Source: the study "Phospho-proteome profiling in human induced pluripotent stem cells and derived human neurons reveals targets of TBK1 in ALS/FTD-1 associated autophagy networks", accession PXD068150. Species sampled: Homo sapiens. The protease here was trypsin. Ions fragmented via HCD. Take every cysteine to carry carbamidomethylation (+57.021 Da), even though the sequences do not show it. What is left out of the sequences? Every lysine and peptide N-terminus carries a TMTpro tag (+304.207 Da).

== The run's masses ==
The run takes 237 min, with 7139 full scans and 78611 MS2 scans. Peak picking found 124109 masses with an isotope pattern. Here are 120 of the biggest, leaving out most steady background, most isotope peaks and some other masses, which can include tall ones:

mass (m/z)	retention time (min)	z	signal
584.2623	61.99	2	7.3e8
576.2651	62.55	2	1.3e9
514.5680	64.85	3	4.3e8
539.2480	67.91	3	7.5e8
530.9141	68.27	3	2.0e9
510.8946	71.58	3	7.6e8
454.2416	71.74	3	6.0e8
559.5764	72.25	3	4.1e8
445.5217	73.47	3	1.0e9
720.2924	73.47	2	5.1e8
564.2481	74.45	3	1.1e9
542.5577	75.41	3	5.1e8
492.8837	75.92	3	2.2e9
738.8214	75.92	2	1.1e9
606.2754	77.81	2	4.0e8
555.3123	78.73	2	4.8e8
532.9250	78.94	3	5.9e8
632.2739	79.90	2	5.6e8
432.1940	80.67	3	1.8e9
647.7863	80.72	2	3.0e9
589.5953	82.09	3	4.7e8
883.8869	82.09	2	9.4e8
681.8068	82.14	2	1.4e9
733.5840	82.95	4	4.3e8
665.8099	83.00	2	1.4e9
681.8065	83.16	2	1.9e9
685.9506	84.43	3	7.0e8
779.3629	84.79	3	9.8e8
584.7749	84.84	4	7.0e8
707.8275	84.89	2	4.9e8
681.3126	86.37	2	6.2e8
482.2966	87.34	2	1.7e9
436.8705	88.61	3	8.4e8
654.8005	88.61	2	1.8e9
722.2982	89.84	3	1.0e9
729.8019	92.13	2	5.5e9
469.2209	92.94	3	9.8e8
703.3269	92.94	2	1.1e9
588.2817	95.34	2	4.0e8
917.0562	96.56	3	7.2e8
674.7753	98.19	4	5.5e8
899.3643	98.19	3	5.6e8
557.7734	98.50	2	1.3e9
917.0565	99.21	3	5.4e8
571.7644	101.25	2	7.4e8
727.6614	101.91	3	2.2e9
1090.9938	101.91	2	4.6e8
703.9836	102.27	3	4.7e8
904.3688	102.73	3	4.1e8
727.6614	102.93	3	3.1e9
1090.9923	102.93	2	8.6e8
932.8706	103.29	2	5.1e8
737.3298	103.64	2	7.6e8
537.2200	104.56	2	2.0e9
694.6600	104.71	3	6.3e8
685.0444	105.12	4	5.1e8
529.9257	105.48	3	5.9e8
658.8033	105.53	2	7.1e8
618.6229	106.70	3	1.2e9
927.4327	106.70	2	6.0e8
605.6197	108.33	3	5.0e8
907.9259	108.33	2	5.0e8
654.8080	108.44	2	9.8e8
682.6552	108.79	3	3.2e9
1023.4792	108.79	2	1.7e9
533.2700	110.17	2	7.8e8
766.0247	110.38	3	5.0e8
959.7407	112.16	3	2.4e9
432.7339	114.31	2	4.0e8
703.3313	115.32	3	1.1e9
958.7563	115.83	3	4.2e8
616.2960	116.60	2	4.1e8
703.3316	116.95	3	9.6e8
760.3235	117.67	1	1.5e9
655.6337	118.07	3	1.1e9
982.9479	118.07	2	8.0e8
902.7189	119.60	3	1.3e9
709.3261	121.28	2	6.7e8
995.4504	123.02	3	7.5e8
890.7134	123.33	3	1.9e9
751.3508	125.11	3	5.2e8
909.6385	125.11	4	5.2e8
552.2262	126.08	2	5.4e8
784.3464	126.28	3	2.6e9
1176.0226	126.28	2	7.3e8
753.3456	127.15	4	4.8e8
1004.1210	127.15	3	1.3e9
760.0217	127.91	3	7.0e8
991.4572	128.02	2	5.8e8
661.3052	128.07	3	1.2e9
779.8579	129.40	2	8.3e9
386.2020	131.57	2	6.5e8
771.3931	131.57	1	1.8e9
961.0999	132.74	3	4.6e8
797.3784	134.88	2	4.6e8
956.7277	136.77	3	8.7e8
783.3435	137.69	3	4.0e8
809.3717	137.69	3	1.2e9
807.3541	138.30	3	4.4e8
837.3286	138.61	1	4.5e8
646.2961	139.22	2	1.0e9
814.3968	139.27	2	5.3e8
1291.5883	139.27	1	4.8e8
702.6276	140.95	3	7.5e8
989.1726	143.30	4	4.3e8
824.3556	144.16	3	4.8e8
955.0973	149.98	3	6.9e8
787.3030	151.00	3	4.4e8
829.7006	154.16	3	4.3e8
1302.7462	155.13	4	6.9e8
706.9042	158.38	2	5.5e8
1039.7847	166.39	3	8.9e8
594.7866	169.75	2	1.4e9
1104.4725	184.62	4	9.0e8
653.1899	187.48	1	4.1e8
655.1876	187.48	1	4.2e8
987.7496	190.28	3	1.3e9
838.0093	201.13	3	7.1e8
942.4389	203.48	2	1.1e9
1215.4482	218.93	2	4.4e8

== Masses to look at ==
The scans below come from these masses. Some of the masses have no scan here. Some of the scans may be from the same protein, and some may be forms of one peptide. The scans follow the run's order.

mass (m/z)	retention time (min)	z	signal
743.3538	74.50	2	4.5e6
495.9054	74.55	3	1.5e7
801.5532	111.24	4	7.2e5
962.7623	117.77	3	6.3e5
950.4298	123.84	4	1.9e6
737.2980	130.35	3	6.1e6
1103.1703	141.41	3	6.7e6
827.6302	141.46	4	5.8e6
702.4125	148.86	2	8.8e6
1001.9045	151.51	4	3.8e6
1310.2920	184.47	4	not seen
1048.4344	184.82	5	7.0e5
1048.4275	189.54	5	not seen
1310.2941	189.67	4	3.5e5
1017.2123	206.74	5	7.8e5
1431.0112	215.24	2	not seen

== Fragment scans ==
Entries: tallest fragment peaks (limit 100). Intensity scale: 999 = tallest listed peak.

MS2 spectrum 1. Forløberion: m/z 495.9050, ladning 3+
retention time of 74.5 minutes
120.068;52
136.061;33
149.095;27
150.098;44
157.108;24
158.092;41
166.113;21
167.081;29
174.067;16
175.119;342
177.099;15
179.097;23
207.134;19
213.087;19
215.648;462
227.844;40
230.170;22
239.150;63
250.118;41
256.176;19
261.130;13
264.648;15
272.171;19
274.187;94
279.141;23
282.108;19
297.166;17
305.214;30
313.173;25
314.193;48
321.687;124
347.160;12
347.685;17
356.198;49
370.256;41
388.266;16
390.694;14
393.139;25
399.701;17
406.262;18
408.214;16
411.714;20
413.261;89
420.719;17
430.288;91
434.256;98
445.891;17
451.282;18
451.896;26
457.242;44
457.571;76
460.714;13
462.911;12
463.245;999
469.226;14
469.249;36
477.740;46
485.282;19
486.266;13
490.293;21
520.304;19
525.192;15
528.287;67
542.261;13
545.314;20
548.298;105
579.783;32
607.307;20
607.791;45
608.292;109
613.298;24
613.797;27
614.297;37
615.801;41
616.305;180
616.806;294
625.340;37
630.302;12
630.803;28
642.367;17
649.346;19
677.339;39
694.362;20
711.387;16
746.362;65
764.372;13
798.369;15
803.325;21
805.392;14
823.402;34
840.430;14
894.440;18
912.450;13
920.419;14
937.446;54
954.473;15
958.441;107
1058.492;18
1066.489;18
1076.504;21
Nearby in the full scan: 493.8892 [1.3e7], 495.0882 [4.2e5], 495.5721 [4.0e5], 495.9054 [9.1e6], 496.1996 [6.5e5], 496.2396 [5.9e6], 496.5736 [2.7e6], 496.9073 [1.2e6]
Peptide candidates:
#1 ENES(ph)PDVRR [very high]
Protein: THO complex subunit 1 (THOC1, Q96FV9)
Explained peaks: 175.119 = y1 +R | 166.113 = y2^2 +R | 430.288 = y3 +V | 215.648 = y3^2 | 545.314 = y4 +D | 642.367 = y5 +P | 321.687 = y5^2 | 434.256 = b1 +E | 548.298 = b2 +N | 677.339 = b3 +E | 157.108 = y1-H2O | 158.092 = y1-NH3 | 314.193 = y2-NH3 | 413.261 = y3-NH3 | 207.134 = y3-NH3^2 | 528.287 = y4-NH3 | 264.648 = y4-NH3^2 | 625.340 = y5-NH3 | 313.173 = y5-NH3^2 | 711.387 = y6-H3PO4 | 356.198 = y6-H3PO4^2 | 840.430 = y7-H3PO4 | 420.719 = y7-H3PO4^2 | 954.473 = y8-H3PO4 | 477.740 = y8-H3PO4^2 | 746.362 = b4-H3PO4 | 958.441 = b6-H3PO4 | 607.307 = b8-H3PO4^2 | 406.262 = a1 | 520.304 = a2 | 649.346 = a3 | 463.245 = precursor-H3PO4^3 | 213.087 = int. PD | 256.176 = int. VR | 305.214 = whole tag

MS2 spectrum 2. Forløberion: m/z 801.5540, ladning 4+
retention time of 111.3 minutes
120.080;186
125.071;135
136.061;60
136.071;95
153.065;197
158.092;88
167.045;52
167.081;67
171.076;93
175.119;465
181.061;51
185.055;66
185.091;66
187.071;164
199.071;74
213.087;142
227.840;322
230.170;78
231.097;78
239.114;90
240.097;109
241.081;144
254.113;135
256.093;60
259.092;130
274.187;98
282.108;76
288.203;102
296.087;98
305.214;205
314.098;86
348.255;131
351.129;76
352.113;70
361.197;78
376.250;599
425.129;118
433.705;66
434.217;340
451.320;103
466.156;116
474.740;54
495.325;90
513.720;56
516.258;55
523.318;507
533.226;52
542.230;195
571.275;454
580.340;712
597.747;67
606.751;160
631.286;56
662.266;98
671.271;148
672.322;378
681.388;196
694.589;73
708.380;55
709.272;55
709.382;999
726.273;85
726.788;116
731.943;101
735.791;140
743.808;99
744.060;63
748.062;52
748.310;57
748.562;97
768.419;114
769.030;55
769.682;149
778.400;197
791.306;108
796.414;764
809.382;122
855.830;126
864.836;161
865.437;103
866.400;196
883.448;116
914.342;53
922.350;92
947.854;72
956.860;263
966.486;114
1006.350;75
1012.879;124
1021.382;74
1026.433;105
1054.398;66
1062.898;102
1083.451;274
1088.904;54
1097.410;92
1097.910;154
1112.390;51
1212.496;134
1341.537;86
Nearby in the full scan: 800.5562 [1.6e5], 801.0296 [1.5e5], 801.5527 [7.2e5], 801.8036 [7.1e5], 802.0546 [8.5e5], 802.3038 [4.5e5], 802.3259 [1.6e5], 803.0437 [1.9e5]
Peptide candidates:
#1 AFGESST(ph)ES(ph)DEEEEEGCGHTHCVR [high]
#2 AFGESS(ph)TES(ph)DEEEEEGCGHTHCVR [very low]
Localization is not certain.
Protein: E3 ubiquitin-protein ligase PPP1R11 (PPP1R11, O60927)
Explained peaks for the leading candidate: 175.119 = y1 +R | 274.187 = y2 +V | 434.217 = y3 +C | 571.275 = y4 +H | 672.322 = y5 +T | 809.382 = y6 +H | 866.400 = y7 +G | 433.705 = y7^2 | 1026.433 = y8 +C | 513.720 = y8^2 | 1083.451 = y9 +G | 542.230 = y9^2 | 1212.496 = y10 +E | 606.751 = y10^2 | 1341.537 = y11 +E | 671.271 = y11^2 | 735.791 = y12^2 +E | 864.836 = y14^2 +EE | 922.350 = y15^2 +D | 376.250 = b1 +A | 523.318 = b2 +F | 580.340 = b3 +G | 709.382 = b4 +E | 796.414 = b5 +S | 883.448 = b6 +S | 158.092 = y1-NH3 | 533.226 = y9-H2O^2 | 597.747 = y10-H2O^2 | 662.266 = y11-H2O^2 | 726.788 = y12-H2O^2 | 791.306 = y13-H2O^2 | 855.830 = y14-H2O^2 | 956.860 = y16-H3PO4^2 | 1021.382 = y17-H3PO4^2 | 778.400 = b5-H2O | 865.437 = b6-H2O | 966.486 = b7-H3PO4 | 348.255 = a1 | 495.325 = a2 | 681.388 = a4 | 768.419 = a5 | 187.071 = int. GE | 231.097 = int. EE-CO | 239.114 = int. HT | 241.081 = int. EE-H2O | 259.092 = int. EE | 120.080 = imm F | 305.214 = whole tag

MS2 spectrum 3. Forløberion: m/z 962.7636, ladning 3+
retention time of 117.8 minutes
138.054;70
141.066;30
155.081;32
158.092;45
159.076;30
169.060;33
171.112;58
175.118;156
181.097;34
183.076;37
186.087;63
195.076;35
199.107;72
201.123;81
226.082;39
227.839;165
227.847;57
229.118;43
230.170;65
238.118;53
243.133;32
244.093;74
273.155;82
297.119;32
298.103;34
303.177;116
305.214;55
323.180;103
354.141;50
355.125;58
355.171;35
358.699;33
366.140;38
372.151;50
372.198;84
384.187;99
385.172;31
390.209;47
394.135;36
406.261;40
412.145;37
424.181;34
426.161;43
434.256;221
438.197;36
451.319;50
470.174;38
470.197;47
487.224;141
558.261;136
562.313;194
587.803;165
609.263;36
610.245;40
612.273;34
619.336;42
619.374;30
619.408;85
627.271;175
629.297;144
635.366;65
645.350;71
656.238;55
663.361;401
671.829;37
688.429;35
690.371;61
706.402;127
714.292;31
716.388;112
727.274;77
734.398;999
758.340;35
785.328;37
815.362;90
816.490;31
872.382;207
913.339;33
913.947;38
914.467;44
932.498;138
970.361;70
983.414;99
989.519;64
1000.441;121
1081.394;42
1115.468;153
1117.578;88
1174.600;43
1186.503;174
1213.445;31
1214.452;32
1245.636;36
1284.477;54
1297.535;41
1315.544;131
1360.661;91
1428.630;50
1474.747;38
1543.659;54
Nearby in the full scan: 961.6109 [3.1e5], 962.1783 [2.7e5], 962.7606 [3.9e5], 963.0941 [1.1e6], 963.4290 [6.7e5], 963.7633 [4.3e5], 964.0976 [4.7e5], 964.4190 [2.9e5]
Peptide candidates:
#1 EQTAPTGQGADIEADQGGEAADS(ph)QR [very high]
Protein: Coiled-coil domain-containing protein 8 (CCDC8, Q9H0W5)
Explained peaks: 175.118 = y1 +R | 303.177 = y2 +Q | 470.174 = y3 +S(ph) | 656.238 = y5 +AD | 727.274 = y6 +A | 913.339 = y8 +GE | 970.361 = y9 +G | 1213.445 = y11 +DQ | 1284.477 = y12 +A | 434.256 = b1 +E | 562.313 = b2 +Q | 663.361 = b3 +T | 734.398 = b4 +A | 932.498 = b6 +PT | 989.519 = b7 +G | 1117.578 = b8 +Q | 1174.600 = b9 +G | 1245.636 = b10 +A | 1360.661 = b11 +D | 158.092 = y1-NH3 | 372.198 = y3-H3PO4 | 487.224 = y4-H3PO4 | 558.261 = y5-H3PO4 | 629.297 = y6-H3PO4 | 758.340 = y7-H3PO4 | 815.362 = y8-H3PO4 | 872.382 = y9-H3PO4 | 1000.441 = y10-H3PO4 | 1081.394 = y10-NH3 | 1115.468 = y11-H3PO4 | 1186.503 = y12-H3PO4 | 1315.544 = y13-H3PO4 | 1428.630 = y14-H3PO4 | 1543.659 = y15-H3PO4 | 645.350 = b3-H2O | 716.388 = b4-H2O | 406.261 = a1 | 635.366 = a3 | 706.402 = a4 | 141.066 = int. TG-H2O | 159.076 = int. TG | 171.112 = int. PT-CO | 181.097 = int. PT-H2O | 186.087 = int. GQ | 199.107 = int. PT | 201.123 = int. DI-CO | 229.118 = int. DI | 243.133 = int. IE | 244.093 = int. DQ | 372.151 = int. QGAD | 384.187 = int. PTGQ | 305.214 = whole tag | 1214.452 = y11 13C

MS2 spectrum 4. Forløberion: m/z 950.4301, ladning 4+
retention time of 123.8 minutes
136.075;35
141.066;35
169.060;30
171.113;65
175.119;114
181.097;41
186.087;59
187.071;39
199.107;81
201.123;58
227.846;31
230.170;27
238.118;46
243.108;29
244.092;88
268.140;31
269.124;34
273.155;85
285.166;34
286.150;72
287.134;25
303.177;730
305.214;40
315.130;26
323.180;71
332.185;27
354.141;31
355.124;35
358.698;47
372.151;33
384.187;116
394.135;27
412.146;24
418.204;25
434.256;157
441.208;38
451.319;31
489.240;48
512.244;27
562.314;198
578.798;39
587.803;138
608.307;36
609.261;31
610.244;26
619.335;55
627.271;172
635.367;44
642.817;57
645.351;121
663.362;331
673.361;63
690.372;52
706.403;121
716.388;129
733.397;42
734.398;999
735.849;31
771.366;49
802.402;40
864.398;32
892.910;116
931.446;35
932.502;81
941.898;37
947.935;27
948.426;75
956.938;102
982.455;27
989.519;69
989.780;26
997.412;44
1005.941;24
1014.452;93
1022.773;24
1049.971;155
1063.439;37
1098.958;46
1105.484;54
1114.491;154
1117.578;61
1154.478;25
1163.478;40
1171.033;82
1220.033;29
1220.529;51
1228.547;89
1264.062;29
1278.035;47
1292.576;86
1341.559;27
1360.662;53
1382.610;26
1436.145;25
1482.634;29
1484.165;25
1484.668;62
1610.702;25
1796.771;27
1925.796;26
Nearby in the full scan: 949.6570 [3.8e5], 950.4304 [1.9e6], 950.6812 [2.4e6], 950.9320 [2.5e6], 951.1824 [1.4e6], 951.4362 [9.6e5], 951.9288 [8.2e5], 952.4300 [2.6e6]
Compared with scan 3, this peptide measures about 912.42 Da heavier. The peaks in common include that scan's b3, b4, b6, b7, b8, b11, y1 and y2. Moved by the same mass: that scan's y3 to 1382.610 (y11 here).
Peptide candidates:
#1 EQTAPTGQGADIEADQGGEAADS(ph)QREEAIADQR [very high]
Protein: Coiled-coil domain-containing protein 8 (CCDC8, Q9H0W5)
Explained peaks: 175.119 = y1 +R | 303.177 = y2 +Q | 418.204 = y3 +D | 489.240 = y4 +A | 673.361 = y6 +AI | 802.402 = y7 +E | 931.446 = y8 +E | 608.307 = y10^2 +QR | 1382.610 = y11 +S(ph) | 609.261 = y16^3 | 941.898 = y17^2 +G | 1063.439 = y19^2 +DQ | 1098.958 = y20^2 +A | 1163.478 = y21^2 +E | 1341.559 = y25^2 | 434.256 = b1 +E | 562.314 = b2 +Q | 663.362 = b3 +T | 734.398 = b4 +A | 932.502 = b6 +PT | 989.519 = b7 +G | 1117.578 = b8 +Q | 1360.662 = b11 +GAD | 285.166 = y2-H2O | 286.150 = y2-NH3 | 642.817 = y11-H3PO4^2 | 735.849 = y13-H3PO4^2 | 771.366 = y14-H3PO4^2 | 864.398 = y16-H3PO4^2 | 892.910 = y17-H3PO4^2 | 956.938 = y18-H3PO4^2 | 997.412 = y18-NH3^2 | 1014.452 = y19-H3PO4^2 | 1049.971 = y20-H3PO4^2 | 1114.491 = y21-H3PO4^2 | 1154.478 = y21-H2O^2 | 1171.033 = y22-H3PO4^2 | 1228.547 = y23-H3PO4^2 | 1264.062 = y24-H3PO4^2 | 1292.576 = y25-H3PO4^2 | 1484.165 = y29-H3PO4^2 | 645.351 = b3-H2O | 716.388 = b4-H2O | 635.367 = a3 | 706.403 = a4 | 171.113 = int. PT-CO | 181.097 = int. PT-H2O | 186.087 = int. GQ | 187.071 = int. AD | 199.107 = int. PT | 243.108 = int. GQG | 244.092 = int. DQ | 269.124 = int. TGQ-H2O | 287.134 = int. TGQ | 315.130 = int. ADQ | 372.151 = int. QGAD | 384.187 = int. PTGQ | 441.208 = int. PTGQG | 512.244 = int. PTGQGA | 305.214 = whole tag | 1484.668 = y29-H3PO4^2 13C

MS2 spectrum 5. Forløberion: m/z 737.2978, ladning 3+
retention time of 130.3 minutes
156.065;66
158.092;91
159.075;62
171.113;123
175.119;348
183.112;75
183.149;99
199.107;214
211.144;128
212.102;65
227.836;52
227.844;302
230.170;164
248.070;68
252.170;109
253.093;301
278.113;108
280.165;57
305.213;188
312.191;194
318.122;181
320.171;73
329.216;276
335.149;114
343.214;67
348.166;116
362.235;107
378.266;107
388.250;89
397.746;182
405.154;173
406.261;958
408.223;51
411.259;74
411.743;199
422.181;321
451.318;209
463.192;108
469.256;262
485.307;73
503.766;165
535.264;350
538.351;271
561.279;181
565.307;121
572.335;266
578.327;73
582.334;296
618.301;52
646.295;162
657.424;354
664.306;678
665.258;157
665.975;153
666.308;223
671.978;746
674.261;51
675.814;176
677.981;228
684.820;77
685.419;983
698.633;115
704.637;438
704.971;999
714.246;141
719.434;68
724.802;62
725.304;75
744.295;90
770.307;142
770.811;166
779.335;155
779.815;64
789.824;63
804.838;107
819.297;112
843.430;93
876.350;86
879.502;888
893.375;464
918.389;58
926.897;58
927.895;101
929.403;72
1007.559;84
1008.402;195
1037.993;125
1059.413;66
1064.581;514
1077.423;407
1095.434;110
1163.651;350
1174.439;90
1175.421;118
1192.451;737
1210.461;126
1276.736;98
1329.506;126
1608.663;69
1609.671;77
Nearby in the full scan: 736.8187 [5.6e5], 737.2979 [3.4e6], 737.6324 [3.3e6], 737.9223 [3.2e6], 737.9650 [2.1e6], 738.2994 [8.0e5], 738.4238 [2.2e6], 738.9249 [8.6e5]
Peptide candidates:
#1 TPS(ph)LHDS(ph)DNDELSCR [very high]
Protein: Enhancer of polycomb homolog 1 (EPC1, Q9H2F5)
Explained peaks: 175.119 = y1 +R | 335.149 = y2 +C | 422.181 = y3 +S | 535.264 = y4 +L | 664.306 = y5 +E | 779.335 = y6 +D | 893.375 = y7 +N | 1008.402 = y8 +D | 714.246 = y11^2 +HDS(ph) | 406.261 = b1 +T | 158.092 = y1-NH3 | 318.122 = y2-NH3 | 405.154 = y3-NH3 | 646.295 = y5-H2O | 876.350 = y7-NH3 | 1077.423 = y9-H3PO4 | 1192.451 = y10-H3PO4 | 1329.506 = y11-H3PO4 | 665.258 = y11-H3PO4^2 | 485.307 = b2-H2O | 572.335 = b3-H3PO4 | 685.419 = b4-H3PO4 | 411.743 = b5-H3PO4^2 | 469.256 = b6-H3PO4^2 | 724.802 = b10-H3PO4^2 | 378.266 = a1 | 704.637 = precursor-H3PO4^3 | 248.070 = int. SC | 253.093 = int. HD | 305.213 = whole tag | 704.971 = precursor-H3PO4^3 13C | 725.304 = b10-H3PO4^2 13C

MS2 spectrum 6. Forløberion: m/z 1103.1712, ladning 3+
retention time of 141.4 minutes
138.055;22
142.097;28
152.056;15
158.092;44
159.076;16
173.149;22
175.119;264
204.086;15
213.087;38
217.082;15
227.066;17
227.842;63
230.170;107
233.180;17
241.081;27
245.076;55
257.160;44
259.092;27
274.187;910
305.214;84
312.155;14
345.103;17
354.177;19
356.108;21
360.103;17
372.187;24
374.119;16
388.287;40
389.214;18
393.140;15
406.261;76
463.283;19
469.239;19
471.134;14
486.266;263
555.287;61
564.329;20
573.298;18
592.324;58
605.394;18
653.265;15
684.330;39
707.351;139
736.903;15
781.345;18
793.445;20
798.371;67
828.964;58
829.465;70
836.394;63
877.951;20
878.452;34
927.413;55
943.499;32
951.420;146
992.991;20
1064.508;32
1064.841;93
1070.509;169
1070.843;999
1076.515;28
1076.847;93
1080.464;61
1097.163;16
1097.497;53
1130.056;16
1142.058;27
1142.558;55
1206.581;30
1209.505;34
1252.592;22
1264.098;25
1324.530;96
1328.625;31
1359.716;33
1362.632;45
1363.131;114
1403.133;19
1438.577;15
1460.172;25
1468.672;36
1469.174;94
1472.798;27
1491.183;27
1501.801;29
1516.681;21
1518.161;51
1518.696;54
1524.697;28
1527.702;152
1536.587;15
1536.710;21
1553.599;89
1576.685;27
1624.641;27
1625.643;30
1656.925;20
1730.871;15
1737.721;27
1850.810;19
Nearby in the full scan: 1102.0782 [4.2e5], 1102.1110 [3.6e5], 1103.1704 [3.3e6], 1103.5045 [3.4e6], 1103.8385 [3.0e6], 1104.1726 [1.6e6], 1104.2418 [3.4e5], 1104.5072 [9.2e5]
Peptide candidates:
#1 TGEDEDEEDNDALLKENES(ph)PDVR [very high]
Protein: THO complex subunit 1 (THOC1, Q96FV9)
Explained peaks: 175.119 = y1 +R | 274.187 = y2 +V | 389.214 = y3 +D | 486.266 = y4 +P | 653.265 = y5 +S(ph) | 877.951 = y12^2 | 406.261 = b1 +T | 463.283 = b2 +G | 592.324 = b3 +E | 707.351 = b4 +D | 836.394 = b5 +E | 951.420 = b6 +D | 1080.464 = b7 +E | 1209.505 = b8 +E | 1324.530 = b9 +D | 1438.577 = b10 +N | 1553.599 = b11 +D | 1624.641 = b12 +A | 1737.721 = b13 +L | 1850.810 = b14 +L | 1142.058 = b15^2 +K | 1206.581 = b16^2 +E | 158.092 = y1-NH3 | 257.160 = y2-NH3 | 372.187 = y3-NH3 | 469.239 = y4-NH3 | 555.287 = y5-H3PO4 | 684.330 = y6-H3PO4 | 798.371 = y7-H3PO4 | 927.413 = y8-H3PO4 | 1359.716 = y9-H3PO4 | 1472.798 = y10-H3PO4 | 736.903 = y10-H3PO4^2 | 793.445 = y11-H3PO4^2 | 1656.925 = y12-H3PO4 | 828.964 = y12-H3PO4^2 | 943.499 = y14-H3PO4^2 | 1130.056 = y17-H3PO4^2 | 1536.587 = b11-NH3 | 1362.632 = b19-H3PO4^2 | 1468.672 = b21-H3PO4^2 | 564.329 = a3 | 1070.509 = precursor-H3PO4^3 | 1097.163 = precursor-H2O^3 | 1097.497 = precursor-NH3^3 | 213.087 = int. PD | 217.082 = int. ED-CO | 227.066 = int. ED-H2O | 241.081 = int. EE-H2O | 245.076 = int. ED | 259.092 = int. EE | 312.155 = int. PDV | 345.103 = int. DND | 356.108 = int. EDE-H2O | 360.103 = int. DED | 374.119 = int. EDE | 305.214 = whole tag | 829.465 = y12-H3PO4^2 13C | 878.452 = y12^2 13C | 1142.558 = b15^2 13C | 1363.131 = b19-H3PO4^2 13C | 1469.174 = b21-H3PO4^2 13C | 1625.643 = b12 13C

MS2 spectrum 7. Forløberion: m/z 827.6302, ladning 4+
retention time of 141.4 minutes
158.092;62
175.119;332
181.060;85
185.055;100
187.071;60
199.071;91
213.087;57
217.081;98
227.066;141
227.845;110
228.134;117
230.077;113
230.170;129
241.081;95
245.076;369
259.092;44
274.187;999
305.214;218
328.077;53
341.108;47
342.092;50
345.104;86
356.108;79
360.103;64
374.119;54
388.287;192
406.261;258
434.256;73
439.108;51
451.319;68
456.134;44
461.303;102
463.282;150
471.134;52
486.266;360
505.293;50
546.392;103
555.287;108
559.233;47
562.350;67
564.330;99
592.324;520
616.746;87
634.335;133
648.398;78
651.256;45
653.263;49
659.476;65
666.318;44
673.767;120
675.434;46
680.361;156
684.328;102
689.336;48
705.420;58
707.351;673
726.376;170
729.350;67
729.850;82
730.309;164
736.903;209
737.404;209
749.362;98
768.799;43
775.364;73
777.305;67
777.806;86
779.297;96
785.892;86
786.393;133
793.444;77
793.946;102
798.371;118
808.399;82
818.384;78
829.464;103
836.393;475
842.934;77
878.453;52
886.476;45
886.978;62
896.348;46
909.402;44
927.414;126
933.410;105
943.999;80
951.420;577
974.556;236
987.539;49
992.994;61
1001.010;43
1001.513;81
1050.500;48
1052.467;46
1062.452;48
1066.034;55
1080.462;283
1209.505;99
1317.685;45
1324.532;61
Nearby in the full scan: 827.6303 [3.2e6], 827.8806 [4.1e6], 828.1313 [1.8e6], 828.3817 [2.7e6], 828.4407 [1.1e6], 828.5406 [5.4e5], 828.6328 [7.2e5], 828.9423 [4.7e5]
The same neutral mass as scan 6, in a different charge state and at about the same time. The peaks in common include scan 6's b6, b7, b8, b9, y1, y2, y4 and y5.
Peptide candidates:
#1 TGEDEDEEDNDALLKENES(ph)PDVR [very high]
Protein: THO complex subunit 1 (THOC1, Q96FV9)
Explained peaks: 175.119 = y1 +R | 274.187 = y2 +V | 486.266 = y4 +PD | 653.263 = y5 +S(ph) | 896.348 = y7 +NE | 729.350 = y9^2 +KE | 785.892 = y10^2 +L | 406.261 = b1 +T | 463.282 = b2 +G | 592.324 = b3 +E | 707.351 = b4 +D | 836.393 = b5 +E | 951.420 = b6 +D | 1080.462 = b7 +E | 1209.505 = b8 +E | 1324.532 = b9 +D | 158.092 = y1-NH3 | 555.287 = y5-H3PO4 | 684.328 = y6-H3PO4 | 798.371 = y7-H3PO4 | 927.414 = y8-H3PO4 | 680.361 = y9-H3PO4^2 | 736.903 = y10-H3PO4^2 | 793.444 = y11-H3PO4^2 | 886.476 = y13-H3PO4^2 | 1001.010 = y15-H3PO4^2 | 689.336 = b4-H2O | 818.384 = b5-H2O | 933.410 = b6-H2O | 1062.452 = b7-H2O | 564.330 = a3 | 808.399 = a5 | 1052.467 = a7 | 187.071 = int. GE | 213.087 = int. PD | 217.081 = int. ED-CO | 227.066 = int. ED-H2O | 230.077 = int. DN | 241.081 = int. EE-H2O | 245.076 = int. ED | 259.092 = int. EE | 342.092 = int. DED-H2O | 345.104 = int. DND | 356.108 = int. EDE-H2O | 360.103 = int. DED | 374.119 = int. EDE | 546.392 = int. LK | 562.350 = int. KE | 659.476 = int. LLK | 675.434 = int. LKE | 305.214 = whole tag | 729.850 = y9^2 13C | 737.404 = y10-H3PO4^2 13C | 786.393 = y10^2 13C | 793.946 = y11-H3PO4^2 13C | 886.978 = y13-H3PO4^2 13C | 1001.513 = y15-H3PO4^2 13C

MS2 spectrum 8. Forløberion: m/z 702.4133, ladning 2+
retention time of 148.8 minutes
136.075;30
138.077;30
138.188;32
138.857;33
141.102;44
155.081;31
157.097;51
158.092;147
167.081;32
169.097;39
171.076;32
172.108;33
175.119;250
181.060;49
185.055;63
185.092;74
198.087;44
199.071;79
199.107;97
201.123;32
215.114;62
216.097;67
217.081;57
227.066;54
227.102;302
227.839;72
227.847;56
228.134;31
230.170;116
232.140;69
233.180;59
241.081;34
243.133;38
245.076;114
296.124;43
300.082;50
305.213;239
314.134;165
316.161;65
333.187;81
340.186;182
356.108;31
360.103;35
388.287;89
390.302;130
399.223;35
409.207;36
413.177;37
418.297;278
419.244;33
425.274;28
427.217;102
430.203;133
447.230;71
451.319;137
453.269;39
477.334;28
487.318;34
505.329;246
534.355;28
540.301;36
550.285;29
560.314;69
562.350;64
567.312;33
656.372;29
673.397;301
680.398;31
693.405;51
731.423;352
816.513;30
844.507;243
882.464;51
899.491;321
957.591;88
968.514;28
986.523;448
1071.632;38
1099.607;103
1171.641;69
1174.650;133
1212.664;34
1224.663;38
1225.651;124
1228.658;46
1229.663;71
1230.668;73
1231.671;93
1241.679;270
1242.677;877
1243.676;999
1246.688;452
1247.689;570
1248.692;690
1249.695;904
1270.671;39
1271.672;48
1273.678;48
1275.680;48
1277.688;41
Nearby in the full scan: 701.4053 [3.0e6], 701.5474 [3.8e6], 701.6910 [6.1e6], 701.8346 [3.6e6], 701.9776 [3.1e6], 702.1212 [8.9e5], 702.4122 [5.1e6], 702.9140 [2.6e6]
Peptide candidates:
#1 LSPELLNTGR [very high]
Protein: Hexokinase-2 (HK2, P52789)
Explained peaks: 175.119 = y1 +R | 232.140 = y2 +G | 333.187 = y3 +T | 447.230 = y4 +N | 560.314 = y5 +L | 673.397 = y6 +L | 899.491 = y8 +PE | 986.523 = y9 +S | 418.297 = b1 +L | 505.329 = b2 +S | 731.423 = b4 +PE | 844.507 = b5 +L | 957.591 = b6 +L | 1071.632 = b7 +N | 158.092 = y1-NH3 | 215.114 = y2-NH3 | 316.161 = y3-NH3 | 430.203 = y4-NH3 | 656.372 = y6-NH3 | 882.464 = y8-NH3 | 968.514 = y9-H2O | 487.318 = b2-H2O | 390.302 = a1 | 477.334 = a2 | 816.513 = a5 | 693.405 = precursor-H2O^2 | 296.124 = int. SPE-H2O | 314.134 = int. SPE | 340.186 = int. PEL | 427.217 = int. SPEL | 453.269 = int. PELL | 567.312 = int. PELLN | 305.213 = whole tag

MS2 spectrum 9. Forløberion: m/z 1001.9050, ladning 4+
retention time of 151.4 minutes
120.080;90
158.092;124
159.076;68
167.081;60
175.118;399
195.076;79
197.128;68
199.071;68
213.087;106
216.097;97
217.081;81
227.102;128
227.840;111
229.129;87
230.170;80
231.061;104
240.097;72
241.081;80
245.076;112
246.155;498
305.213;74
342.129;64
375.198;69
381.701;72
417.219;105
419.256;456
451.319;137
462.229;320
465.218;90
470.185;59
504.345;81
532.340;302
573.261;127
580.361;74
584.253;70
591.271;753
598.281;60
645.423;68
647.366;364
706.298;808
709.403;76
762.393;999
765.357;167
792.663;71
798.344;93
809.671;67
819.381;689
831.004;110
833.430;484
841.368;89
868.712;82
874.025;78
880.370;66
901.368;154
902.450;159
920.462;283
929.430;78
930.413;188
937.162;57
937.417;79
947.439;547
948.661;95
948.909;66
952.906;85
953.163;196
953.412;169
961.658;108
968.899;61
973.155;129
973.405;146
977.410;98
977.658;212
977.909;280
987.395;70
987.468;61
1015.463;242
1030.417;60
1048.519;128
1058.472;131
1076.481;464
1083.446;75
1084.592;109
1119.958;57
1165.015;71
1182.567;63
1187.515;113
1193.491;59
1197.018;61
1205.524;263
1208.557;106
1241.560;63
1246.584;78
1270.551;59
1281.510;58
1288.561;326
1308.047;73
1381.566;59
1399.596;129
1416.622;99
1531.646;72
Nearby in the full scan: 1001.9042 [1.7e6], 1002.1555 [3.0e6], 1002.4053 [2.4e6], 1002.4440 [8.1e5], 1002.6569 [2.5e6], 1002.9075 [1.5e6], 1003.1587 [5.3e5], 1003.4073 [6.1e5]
Peptide candidates:
#1 NIDDASQM(ox)DLFHRDS(ph)DDDQT(ph)EEQLDESEAR [very high]
Protein: Claspin (CLSPN, Q9HAW4)
Explained peaks: 175.118 = y1 +R | 246.155 = y2 +A | 375.198 = y3 +E | 462.229 = y4 +S | 591.271 = y5 +E | 706.298 = y6 +D | 819.381 = y7 +L | 947.439 = y8 +Q | 1076.481 = y9 +E | 1205.524 = y10 +E | 419.256 = b1 +N | 532.340 = b2 +I | 647.366 = b3 +D | 762.393 = b4 +D | 833.430 = b5 +A | 920.462 = b6 +S | 1048.519 = b7 +Q | 792.663 = b17^3 | 831.004 = b18^3 +D | 158.092 = y1-NH3 | 229.129 = y2-NH3 | 573.261 = y5-H2O | 929.430 = y8-H2O | 930.413 = y8-NH3 | 465.218 = y8-H2O^2 | 1058.472 = y9-H2O | 1187.515 = y10-H2O | 1288.561 = y11-H3PO4 | 1416.622 = y12-H3PO4 | 1531.646 = y13-H3PO4 | 902.450 = b6-H2O | 1246.584 = b9-CH4SO | 1197.018 = b18-H3PO4^2 | 504.345 = a2 | 977.410 = precursor-H3PO4^4 | 159.076 = int. AS | 199.071 = int. ES-H2O | 216.097 = int. SQ | 217.081 = int. ES | 231.061 = int. DD | 245.076 = int. DE | 120.080 = imm F | 305.213 = whole tag | 977.658 = precursor-H3PO4^4 13C | 977.909 = precursor-H3PO4^4 13C2

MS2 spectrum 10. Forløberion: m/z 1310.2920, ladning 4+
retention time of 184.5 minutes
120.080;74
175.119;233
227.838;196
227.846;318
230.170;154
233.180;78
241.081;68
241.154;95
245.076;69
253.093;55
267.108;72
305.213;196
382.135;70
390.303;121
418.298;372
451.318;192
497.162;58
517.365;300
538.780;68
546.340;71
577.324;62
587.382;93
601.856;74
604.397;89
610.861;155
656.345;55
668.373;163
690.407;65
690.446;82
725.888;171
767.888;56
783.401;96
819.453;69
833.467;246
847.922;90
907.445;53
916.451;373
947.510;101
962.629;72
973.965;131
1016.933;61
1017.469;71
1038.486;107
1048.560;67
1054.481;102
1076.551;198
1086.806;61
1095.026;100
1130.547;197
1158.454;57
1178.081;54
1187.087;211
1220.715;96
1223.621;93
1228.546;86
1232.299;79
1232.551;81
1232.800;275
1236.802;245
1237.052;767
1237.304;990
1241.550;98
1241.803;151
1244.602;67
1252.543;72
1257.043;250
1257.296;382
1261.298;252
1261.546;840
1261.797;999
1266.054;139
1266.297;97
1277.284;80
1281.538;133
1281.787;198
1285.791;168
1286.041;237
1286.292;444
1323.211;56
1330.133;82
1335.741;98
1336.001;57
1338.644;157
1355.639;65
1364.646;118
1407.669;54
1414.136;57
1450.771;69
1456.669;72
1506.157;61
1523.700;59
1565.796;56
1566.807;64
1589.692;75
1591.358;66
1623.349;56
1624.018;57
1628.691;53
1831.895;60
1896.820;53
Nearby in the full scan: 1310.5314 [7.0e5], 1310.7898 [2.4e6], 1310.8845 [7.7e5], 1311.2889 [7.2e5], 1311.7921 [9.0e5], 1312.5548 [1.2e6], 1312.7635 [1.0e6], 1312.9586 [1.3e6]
Peptide candidates:
#1 LVSNDNEFDS(ph)DEDEHS(ph)DS(ph)GNDLALEDHEDDDEEELLKR [high]
Protein: Claspin (CLSPN, Q9HAW4)
Explained peaks: 175.119 = y1 +R | 962.629 = y5 | 546.340 = y6^2 +E | 1220.715 = y7 +E | 610.861 = y7^2 | 1335.741 = y8 +D | 668.373 = y8^2 | 1450.771 = y9 +D | 725.888 = y9^2 | 1565.796 = y10 +D | 783.401 = y10^2 | 847.922 = y11^2 +E | 1831.895 = y12 +H | 916.451 = y12^2 | 973.965 = y13^2 +D | 1038.486 = y14^2 +E | 1095.026 = y15^2 +L | 1130.547 = y16^2 +A | 1187.087 = y17^2 +L | 1244.602 = y18^2 +D | 1330.133 = y20^2 +GN | 418.298 = b1 +L | 517.365 = b2 +V | 604.397 = b3 +S | 833.467 = b5 +ND | 947.510 = b6 +N | 1076.551 = b7 +E | 1223.621 = b8 +F | 1338.644 = b9 +D | 601.856 = y7-H2O^2 | 907.445 = y12-H2O^2 | 1178.081 = y17-H2O^2 | 1364.646 = y21-H3PO4^2 | 1407.669 = b10-H3PO4 | 1016.933 = b15-H3PO4^2 | 390.303 = a1 | 1048.560 = a7 | 1285.791 = precursor-H3PO4^4 | 382.135 = int. DEH | 497.162 = int. DHED | 120.080 = imm F | 305.213 = whole tag | 1286.041 = precursor-H3PO4^4 13C | 1286.292 = precursor-H3PO4^4 13C2 | 1566.807 = y10 13C

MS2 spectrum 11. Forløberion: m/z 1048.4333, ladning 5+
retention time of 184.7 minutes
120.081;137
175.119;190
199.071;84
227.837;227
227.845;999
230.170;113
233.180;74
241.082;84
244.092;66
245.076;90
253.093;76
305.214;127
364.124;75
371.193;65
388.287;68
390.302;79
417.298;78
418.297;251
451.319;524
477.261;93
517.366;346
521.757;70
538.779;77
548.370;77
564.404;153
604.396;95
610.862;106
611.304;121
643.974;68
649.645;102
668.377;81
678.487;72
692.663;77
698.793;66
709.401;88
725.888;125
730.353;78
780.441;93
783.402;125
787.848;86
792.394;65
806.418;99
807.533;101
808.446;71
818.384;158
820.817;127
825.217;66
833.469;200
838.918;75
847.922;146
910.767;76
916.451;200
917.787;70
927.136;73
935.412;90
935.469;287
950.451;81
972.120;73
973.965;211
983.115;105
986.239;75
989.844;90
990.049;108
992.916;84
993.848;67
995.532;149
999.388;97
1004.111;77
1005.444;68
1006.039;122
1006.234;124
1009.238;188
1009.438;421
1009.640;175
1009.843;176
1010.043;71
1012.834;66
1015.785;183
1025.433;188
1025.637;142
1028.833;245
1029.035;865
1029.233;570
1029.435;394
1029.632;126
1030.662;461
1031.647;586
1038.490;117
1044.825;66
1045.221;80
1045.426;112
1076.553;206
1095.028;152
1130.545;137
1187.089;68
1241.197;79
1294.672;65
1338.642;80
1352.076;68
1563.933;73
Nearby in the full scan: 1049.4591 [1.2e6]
Same neutral mass as scan 10, at another charge and at about the same time. The peaks in common include that scan's y10^2, y11^2, y12^2, y13^2, y14^2, y15^2, y16^2 and y17^2.
Peptide candidates:
#1 LVSNDNEFDS(ph)DEDEHS(ph)DS(ph)GNDLALEDHEDDDEEELLKR [moderate]
Protein: Claspin (CLSPN, Q9HAW4), if the peptide is right
Explained peaks: 175.119 = y1 +R | 417.298 = y4^2 +LLK | 610.862 = y7^2 +EEE | 668.377 = y8^2 +D | 725.888 = y9^2 +D | 783.402 = y10^2 +D | 847.922 = y11^2 +E | 916.451 = y12^2 +H | 611.304 = y12^3 | 973.965 = y13^2 +D | 649.645 = y13^3 | 1038.490 = y14^2 +E | 692.663 = y14^3 | 1095.028 = y15^2 +L | 730.353 = y15^3 | 1130.545 = y16^2 +A | 1187.089 = y17^2 +L | 418.297 = b1 +L | 517.366 = b2 +V | 604.396 = b3 +S | 833.469 = b5 +ND | 1076.553 = b7 +NE | 1338.642 = b9 +FD | 838.918 = y11-H2O^2 | 390.302 = a1 | 1028.833 = precursor-H3PO4^5 | 1044.825 = precursor-H2O^5 | 120.081 = imm F | 305.214 = whole tag | 1029.035 = precursor-H3PO4^5 13C | 1029.233 = precursor-H3PO4^5 13C2 | 1029.435 = precursor-H3PO4^5 13C3

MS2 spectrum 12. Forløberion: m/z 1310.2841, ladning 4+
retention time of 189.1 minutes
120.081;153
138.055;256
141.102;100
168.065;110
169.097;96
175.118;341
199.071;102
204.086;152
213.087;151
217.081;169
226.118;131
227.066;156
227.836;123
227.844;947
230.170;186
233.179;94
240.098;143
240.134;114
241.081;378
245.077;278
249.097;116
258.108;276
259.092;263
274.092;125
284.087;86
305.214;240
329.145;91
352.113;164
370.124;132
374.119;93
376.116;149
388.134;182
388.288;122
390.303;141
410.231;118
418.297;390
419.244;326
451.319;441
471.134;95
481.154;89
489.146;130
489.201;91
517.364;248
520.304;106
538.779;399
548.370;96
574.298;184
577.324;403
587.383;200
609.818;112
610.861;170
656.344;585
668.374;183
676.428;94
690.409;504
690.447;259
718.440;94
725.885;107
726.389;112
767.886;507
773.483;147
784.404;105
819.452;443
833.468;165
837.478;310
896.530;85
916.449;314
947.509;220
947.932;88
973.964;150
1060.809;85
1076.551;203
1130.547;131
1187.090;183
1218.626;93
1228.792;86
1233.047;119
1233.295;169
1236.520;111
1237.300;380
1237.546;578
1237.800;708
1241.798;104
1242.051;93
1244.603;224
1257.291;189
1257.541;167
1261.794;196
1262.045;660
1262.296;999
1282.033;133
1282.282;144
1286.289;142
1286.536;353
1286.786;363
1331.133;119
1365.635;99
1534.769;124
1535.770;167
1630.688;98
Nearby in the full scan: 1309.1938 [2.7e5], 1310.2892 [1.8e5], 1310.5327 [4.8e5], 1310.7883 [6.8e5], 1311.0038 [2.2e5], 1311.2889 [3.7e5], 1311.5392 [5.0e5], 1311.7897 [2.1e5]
The same precursor as scan 10, but 5 min later. The peaks in common include that scan's y7^2, y8^2, y9^2, y12^2, y13^2, y16^2, y17^2 and y18^2.
Peptide candidates:
#1 LVSNDNEFDS(ph)DEDEHS(ph)DS(ph)GNDLALEDHEDDDEEELLKR [moderate]
Protein: Claspin (CLSPN, Q9HAW4), if the peptide is right
Explained peaks: 175.118 = y1 +R | 610.861 = y7^2 | 668.374 = y8^2 +D | 725.885 = y9^2 +D | 916.449 = y12^2 +HED | 973.964 = y13^2 +D | 1130.547 = y16^2 +ALE | 1187.090 = y17^2 +L | 1244.603 = y18^2 +D | 418.297 = b1 +L | 517.364 = b2 +V | 718.440 = b4 +SN | 833.468 = b5 +D | 947.509 = b6 +N | 1076.551 = b7 +E | 390.303 = a1 | 690.447 = a4 | 120.081 = imm F | 305.214 = whole tag | 726.389 = y9^2 13C

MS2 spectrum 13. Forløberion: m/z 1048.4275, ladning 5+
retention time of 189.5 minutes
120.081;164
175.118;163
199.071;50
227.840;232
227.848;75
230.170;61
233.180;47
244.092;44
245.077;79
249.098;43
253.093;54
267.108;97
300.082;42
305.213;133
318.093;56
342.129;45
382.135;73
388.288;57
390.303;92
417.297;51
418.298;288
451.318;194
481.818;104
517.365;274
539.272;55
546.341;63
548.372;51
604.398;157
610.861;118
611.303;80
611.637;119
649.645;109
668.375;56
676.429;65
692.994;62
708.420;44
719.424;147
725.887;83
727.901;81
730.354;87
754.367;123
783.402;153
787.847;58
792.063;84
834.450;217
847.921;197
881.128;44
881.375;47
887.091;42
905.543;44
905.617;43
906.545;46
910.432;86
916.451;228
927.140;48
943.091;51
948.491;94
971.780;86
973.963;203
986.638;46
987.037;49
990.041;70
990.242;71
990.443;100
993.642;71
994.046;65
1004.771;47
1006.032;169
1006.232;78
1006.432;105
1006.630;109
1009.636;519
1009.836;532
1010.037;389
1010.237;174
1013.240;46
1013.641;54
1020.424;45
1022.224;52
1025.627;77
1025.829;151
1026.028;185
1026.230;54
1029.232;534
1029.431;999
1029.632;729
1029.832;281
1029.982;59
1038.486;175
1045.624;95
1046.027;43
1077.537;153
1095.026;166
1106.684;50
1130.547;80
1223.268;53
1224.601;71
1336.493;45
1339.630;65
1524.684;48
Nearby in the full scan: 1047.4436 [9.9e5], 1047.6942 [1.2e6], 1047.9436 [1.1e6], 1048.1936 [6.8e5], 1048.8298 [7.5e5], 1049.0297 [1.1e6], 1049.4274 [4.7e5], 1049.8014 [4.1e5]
Peptide candidates:
#1 LVSNDNEFDS(ph)DEDEHS(ph)DS(ph)GNDLALEDHEDDDEEELLKR [low]
Protein: Claspin (CLSPN, Q9HAW4), if the peptide is right
Explained peaks: 175.118 = y1 +R | 417.297 = y4^2 +LLK | 481.818 = y5^2 +E | 546.341 = y6^2 +E | 610.861 = y7^2 +E | 668.375 = y8^2 +D | 725.887 = y9^2 +D | 783.402 = y10^2 +D | 847.921 = y11^2 +E | 916.451 = y12^2 +H | 611.303 = y12^3 | 973.963 = y13^2 +D | 649.645 = y13^3 | 1038.486 = y14^2 +E | 1095.026 = y15^2 +L | 730.354 = y15^3 | 1130.547 = y16^2 +A | 887.091 = y20^3 | 418.298 = b1 +L | 517.365 = b2 +V | 604.398 = b3 +S | 1029.982 = y14-NH3^2 | 390.303 = a1 | 382.135 = int. DEH | 120.081 = imm F | 305.213 = whole tag | 611.637 = y12^3 13C

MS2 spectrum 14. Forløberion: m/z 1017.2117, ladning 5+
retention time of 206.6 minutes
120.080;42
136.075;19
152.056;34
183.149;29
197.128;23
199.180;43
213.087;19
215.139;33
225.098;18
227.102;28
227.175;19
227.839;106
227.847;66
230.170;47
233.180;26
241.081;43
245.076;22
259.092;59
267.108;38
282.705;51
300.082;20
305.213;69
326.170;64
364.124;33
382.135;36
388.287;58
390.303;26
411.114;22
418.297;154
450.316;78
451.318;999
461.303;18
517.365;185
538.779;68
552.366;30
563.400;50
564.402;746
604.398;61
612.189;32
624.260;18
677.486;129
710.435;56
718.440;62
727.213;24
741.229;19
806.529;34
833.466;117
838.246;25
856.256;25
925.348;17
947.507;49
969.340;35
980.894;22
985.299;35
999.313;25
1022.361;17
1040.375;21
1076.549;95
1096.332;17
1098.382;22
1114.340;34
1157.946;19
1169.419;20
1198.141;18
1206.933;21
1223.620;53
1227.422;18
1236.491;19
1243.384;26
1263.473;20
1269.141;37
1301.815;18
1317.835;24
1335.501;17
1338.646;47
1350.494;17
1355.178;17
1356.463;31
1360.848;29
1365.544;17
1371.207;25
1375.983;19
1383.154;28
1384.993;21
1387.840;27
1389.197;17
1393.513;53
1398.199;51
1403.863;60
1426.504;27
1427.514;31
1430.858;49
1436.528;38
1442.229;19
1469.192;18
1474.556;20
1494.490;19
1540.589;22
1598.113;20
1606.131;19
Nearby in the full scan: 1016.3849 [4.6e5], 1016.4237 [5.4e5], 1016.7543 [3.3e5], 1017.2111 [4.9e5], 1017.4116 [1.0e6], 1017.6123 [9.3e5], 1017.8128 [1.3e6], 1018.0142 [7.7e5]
Peptide candidates: no reliable match

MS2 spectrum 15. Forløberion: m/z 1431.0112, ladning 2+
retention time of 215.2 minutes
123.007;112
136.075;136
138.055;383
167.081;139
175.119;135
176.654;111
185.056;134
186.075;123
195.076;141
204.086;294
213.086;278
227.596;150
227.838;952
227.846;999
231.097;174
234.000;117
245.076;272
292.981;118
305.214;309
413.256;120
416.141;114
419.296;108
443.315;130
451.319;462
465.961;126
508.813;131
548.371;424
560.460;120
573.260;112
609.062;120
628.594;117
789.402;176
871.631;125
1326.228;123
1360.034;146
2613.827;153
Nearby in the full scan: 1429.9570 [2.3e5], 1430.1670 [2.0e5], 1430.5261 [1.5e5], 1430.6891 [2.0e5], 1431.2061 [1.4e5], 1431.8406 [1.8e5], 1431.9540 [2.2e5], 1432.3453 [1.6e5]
Peptide candidates: unidentified

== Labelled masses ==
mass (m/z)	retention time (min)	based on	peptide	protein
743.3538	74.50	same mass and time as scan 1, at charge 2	ENES(ph)PDVRR	THOC1
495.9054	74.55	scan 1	ENES(ph)PDVRR	THOC1
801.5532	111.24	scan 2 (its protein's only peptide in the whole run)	AFGESST(ph)ES(ph)DEEEEEGCGHTHCVR (site uncertain)	PPP1R11 (rests on one peptide)
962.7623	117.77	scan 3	EQTAPTGQGADIEADQGGEAADS(ph)QR	CCDC8
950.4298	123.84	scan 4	EQTAPTGQGADIEADQGGEAADS(ph)QREEAIADQR	CCDC8
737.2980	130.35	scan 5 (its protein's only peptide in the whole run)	TPS(ph)LHDS(ph)DNDELSCR	EPC1 (rests on one peptide)
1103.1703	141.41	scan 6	TGEDEDEEDNDALLKENES(ph)PDVR	THOC1
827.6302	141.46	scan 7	TGEDEDEEDNDALLKENES(ph)PDVR	THOC1
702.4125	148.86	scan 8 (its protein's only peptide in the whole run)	LSPELLNTGR	HK2 (rests on one peptide)
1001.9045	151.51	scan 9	NIDDASQM(ox)DLFHRDS(ph)DDDQT(ph)EEQLDESEAR	CLSPN
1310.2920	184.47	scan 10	LVSNDNEFDS(ph)DEDEHS(ph)DS(ph)GNDLALEDHEDDDEEELLKR	CLSPN
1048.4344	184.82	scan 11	LVSNDNEFDS(ph)DEDEHS(ph)DS(ph)GNDLALEDHEDDDEEELLKR (uncertain)	CLSPN, if the peptide is right
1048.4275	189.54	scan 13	LVSNDNEFDS(ph)DEDEHS(ph)DS(ph)GNDLALEDHEDDDEEELLKR (only a guess)	CLSPN, if the peptide is right
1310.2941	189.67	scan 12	LVSNDNEFDS(ph)DEDEHS(ph)DS(ph)GNDLALEDHEDDDEEELLKR (uncertain)	CLSPN, if the peptide is right
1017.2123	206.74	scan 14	not assigned	-
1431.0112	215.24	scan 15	not assigned	-

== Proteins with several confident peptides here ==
- Scans 1, 6 and 7: 2 peptides of THO complex subunit 1 (THOC1, Q96FV9). These scans cover residues 542-565 of its 657 residues.
- Scans 3 and 4: 2 peptides of Coiled-coil domain-containing protein 8 (CCDC8, Q9H0W5). These scans cover residues 280-312 of its 538 residues.
- Scans 9 and 10: 2 peptides of Claspin (CLSPN, Q9HAW4). These scans cover residues 1003-1040 and 1142-1171 of its 1339 residues. Scans 11, 12 and 13 may belong here too.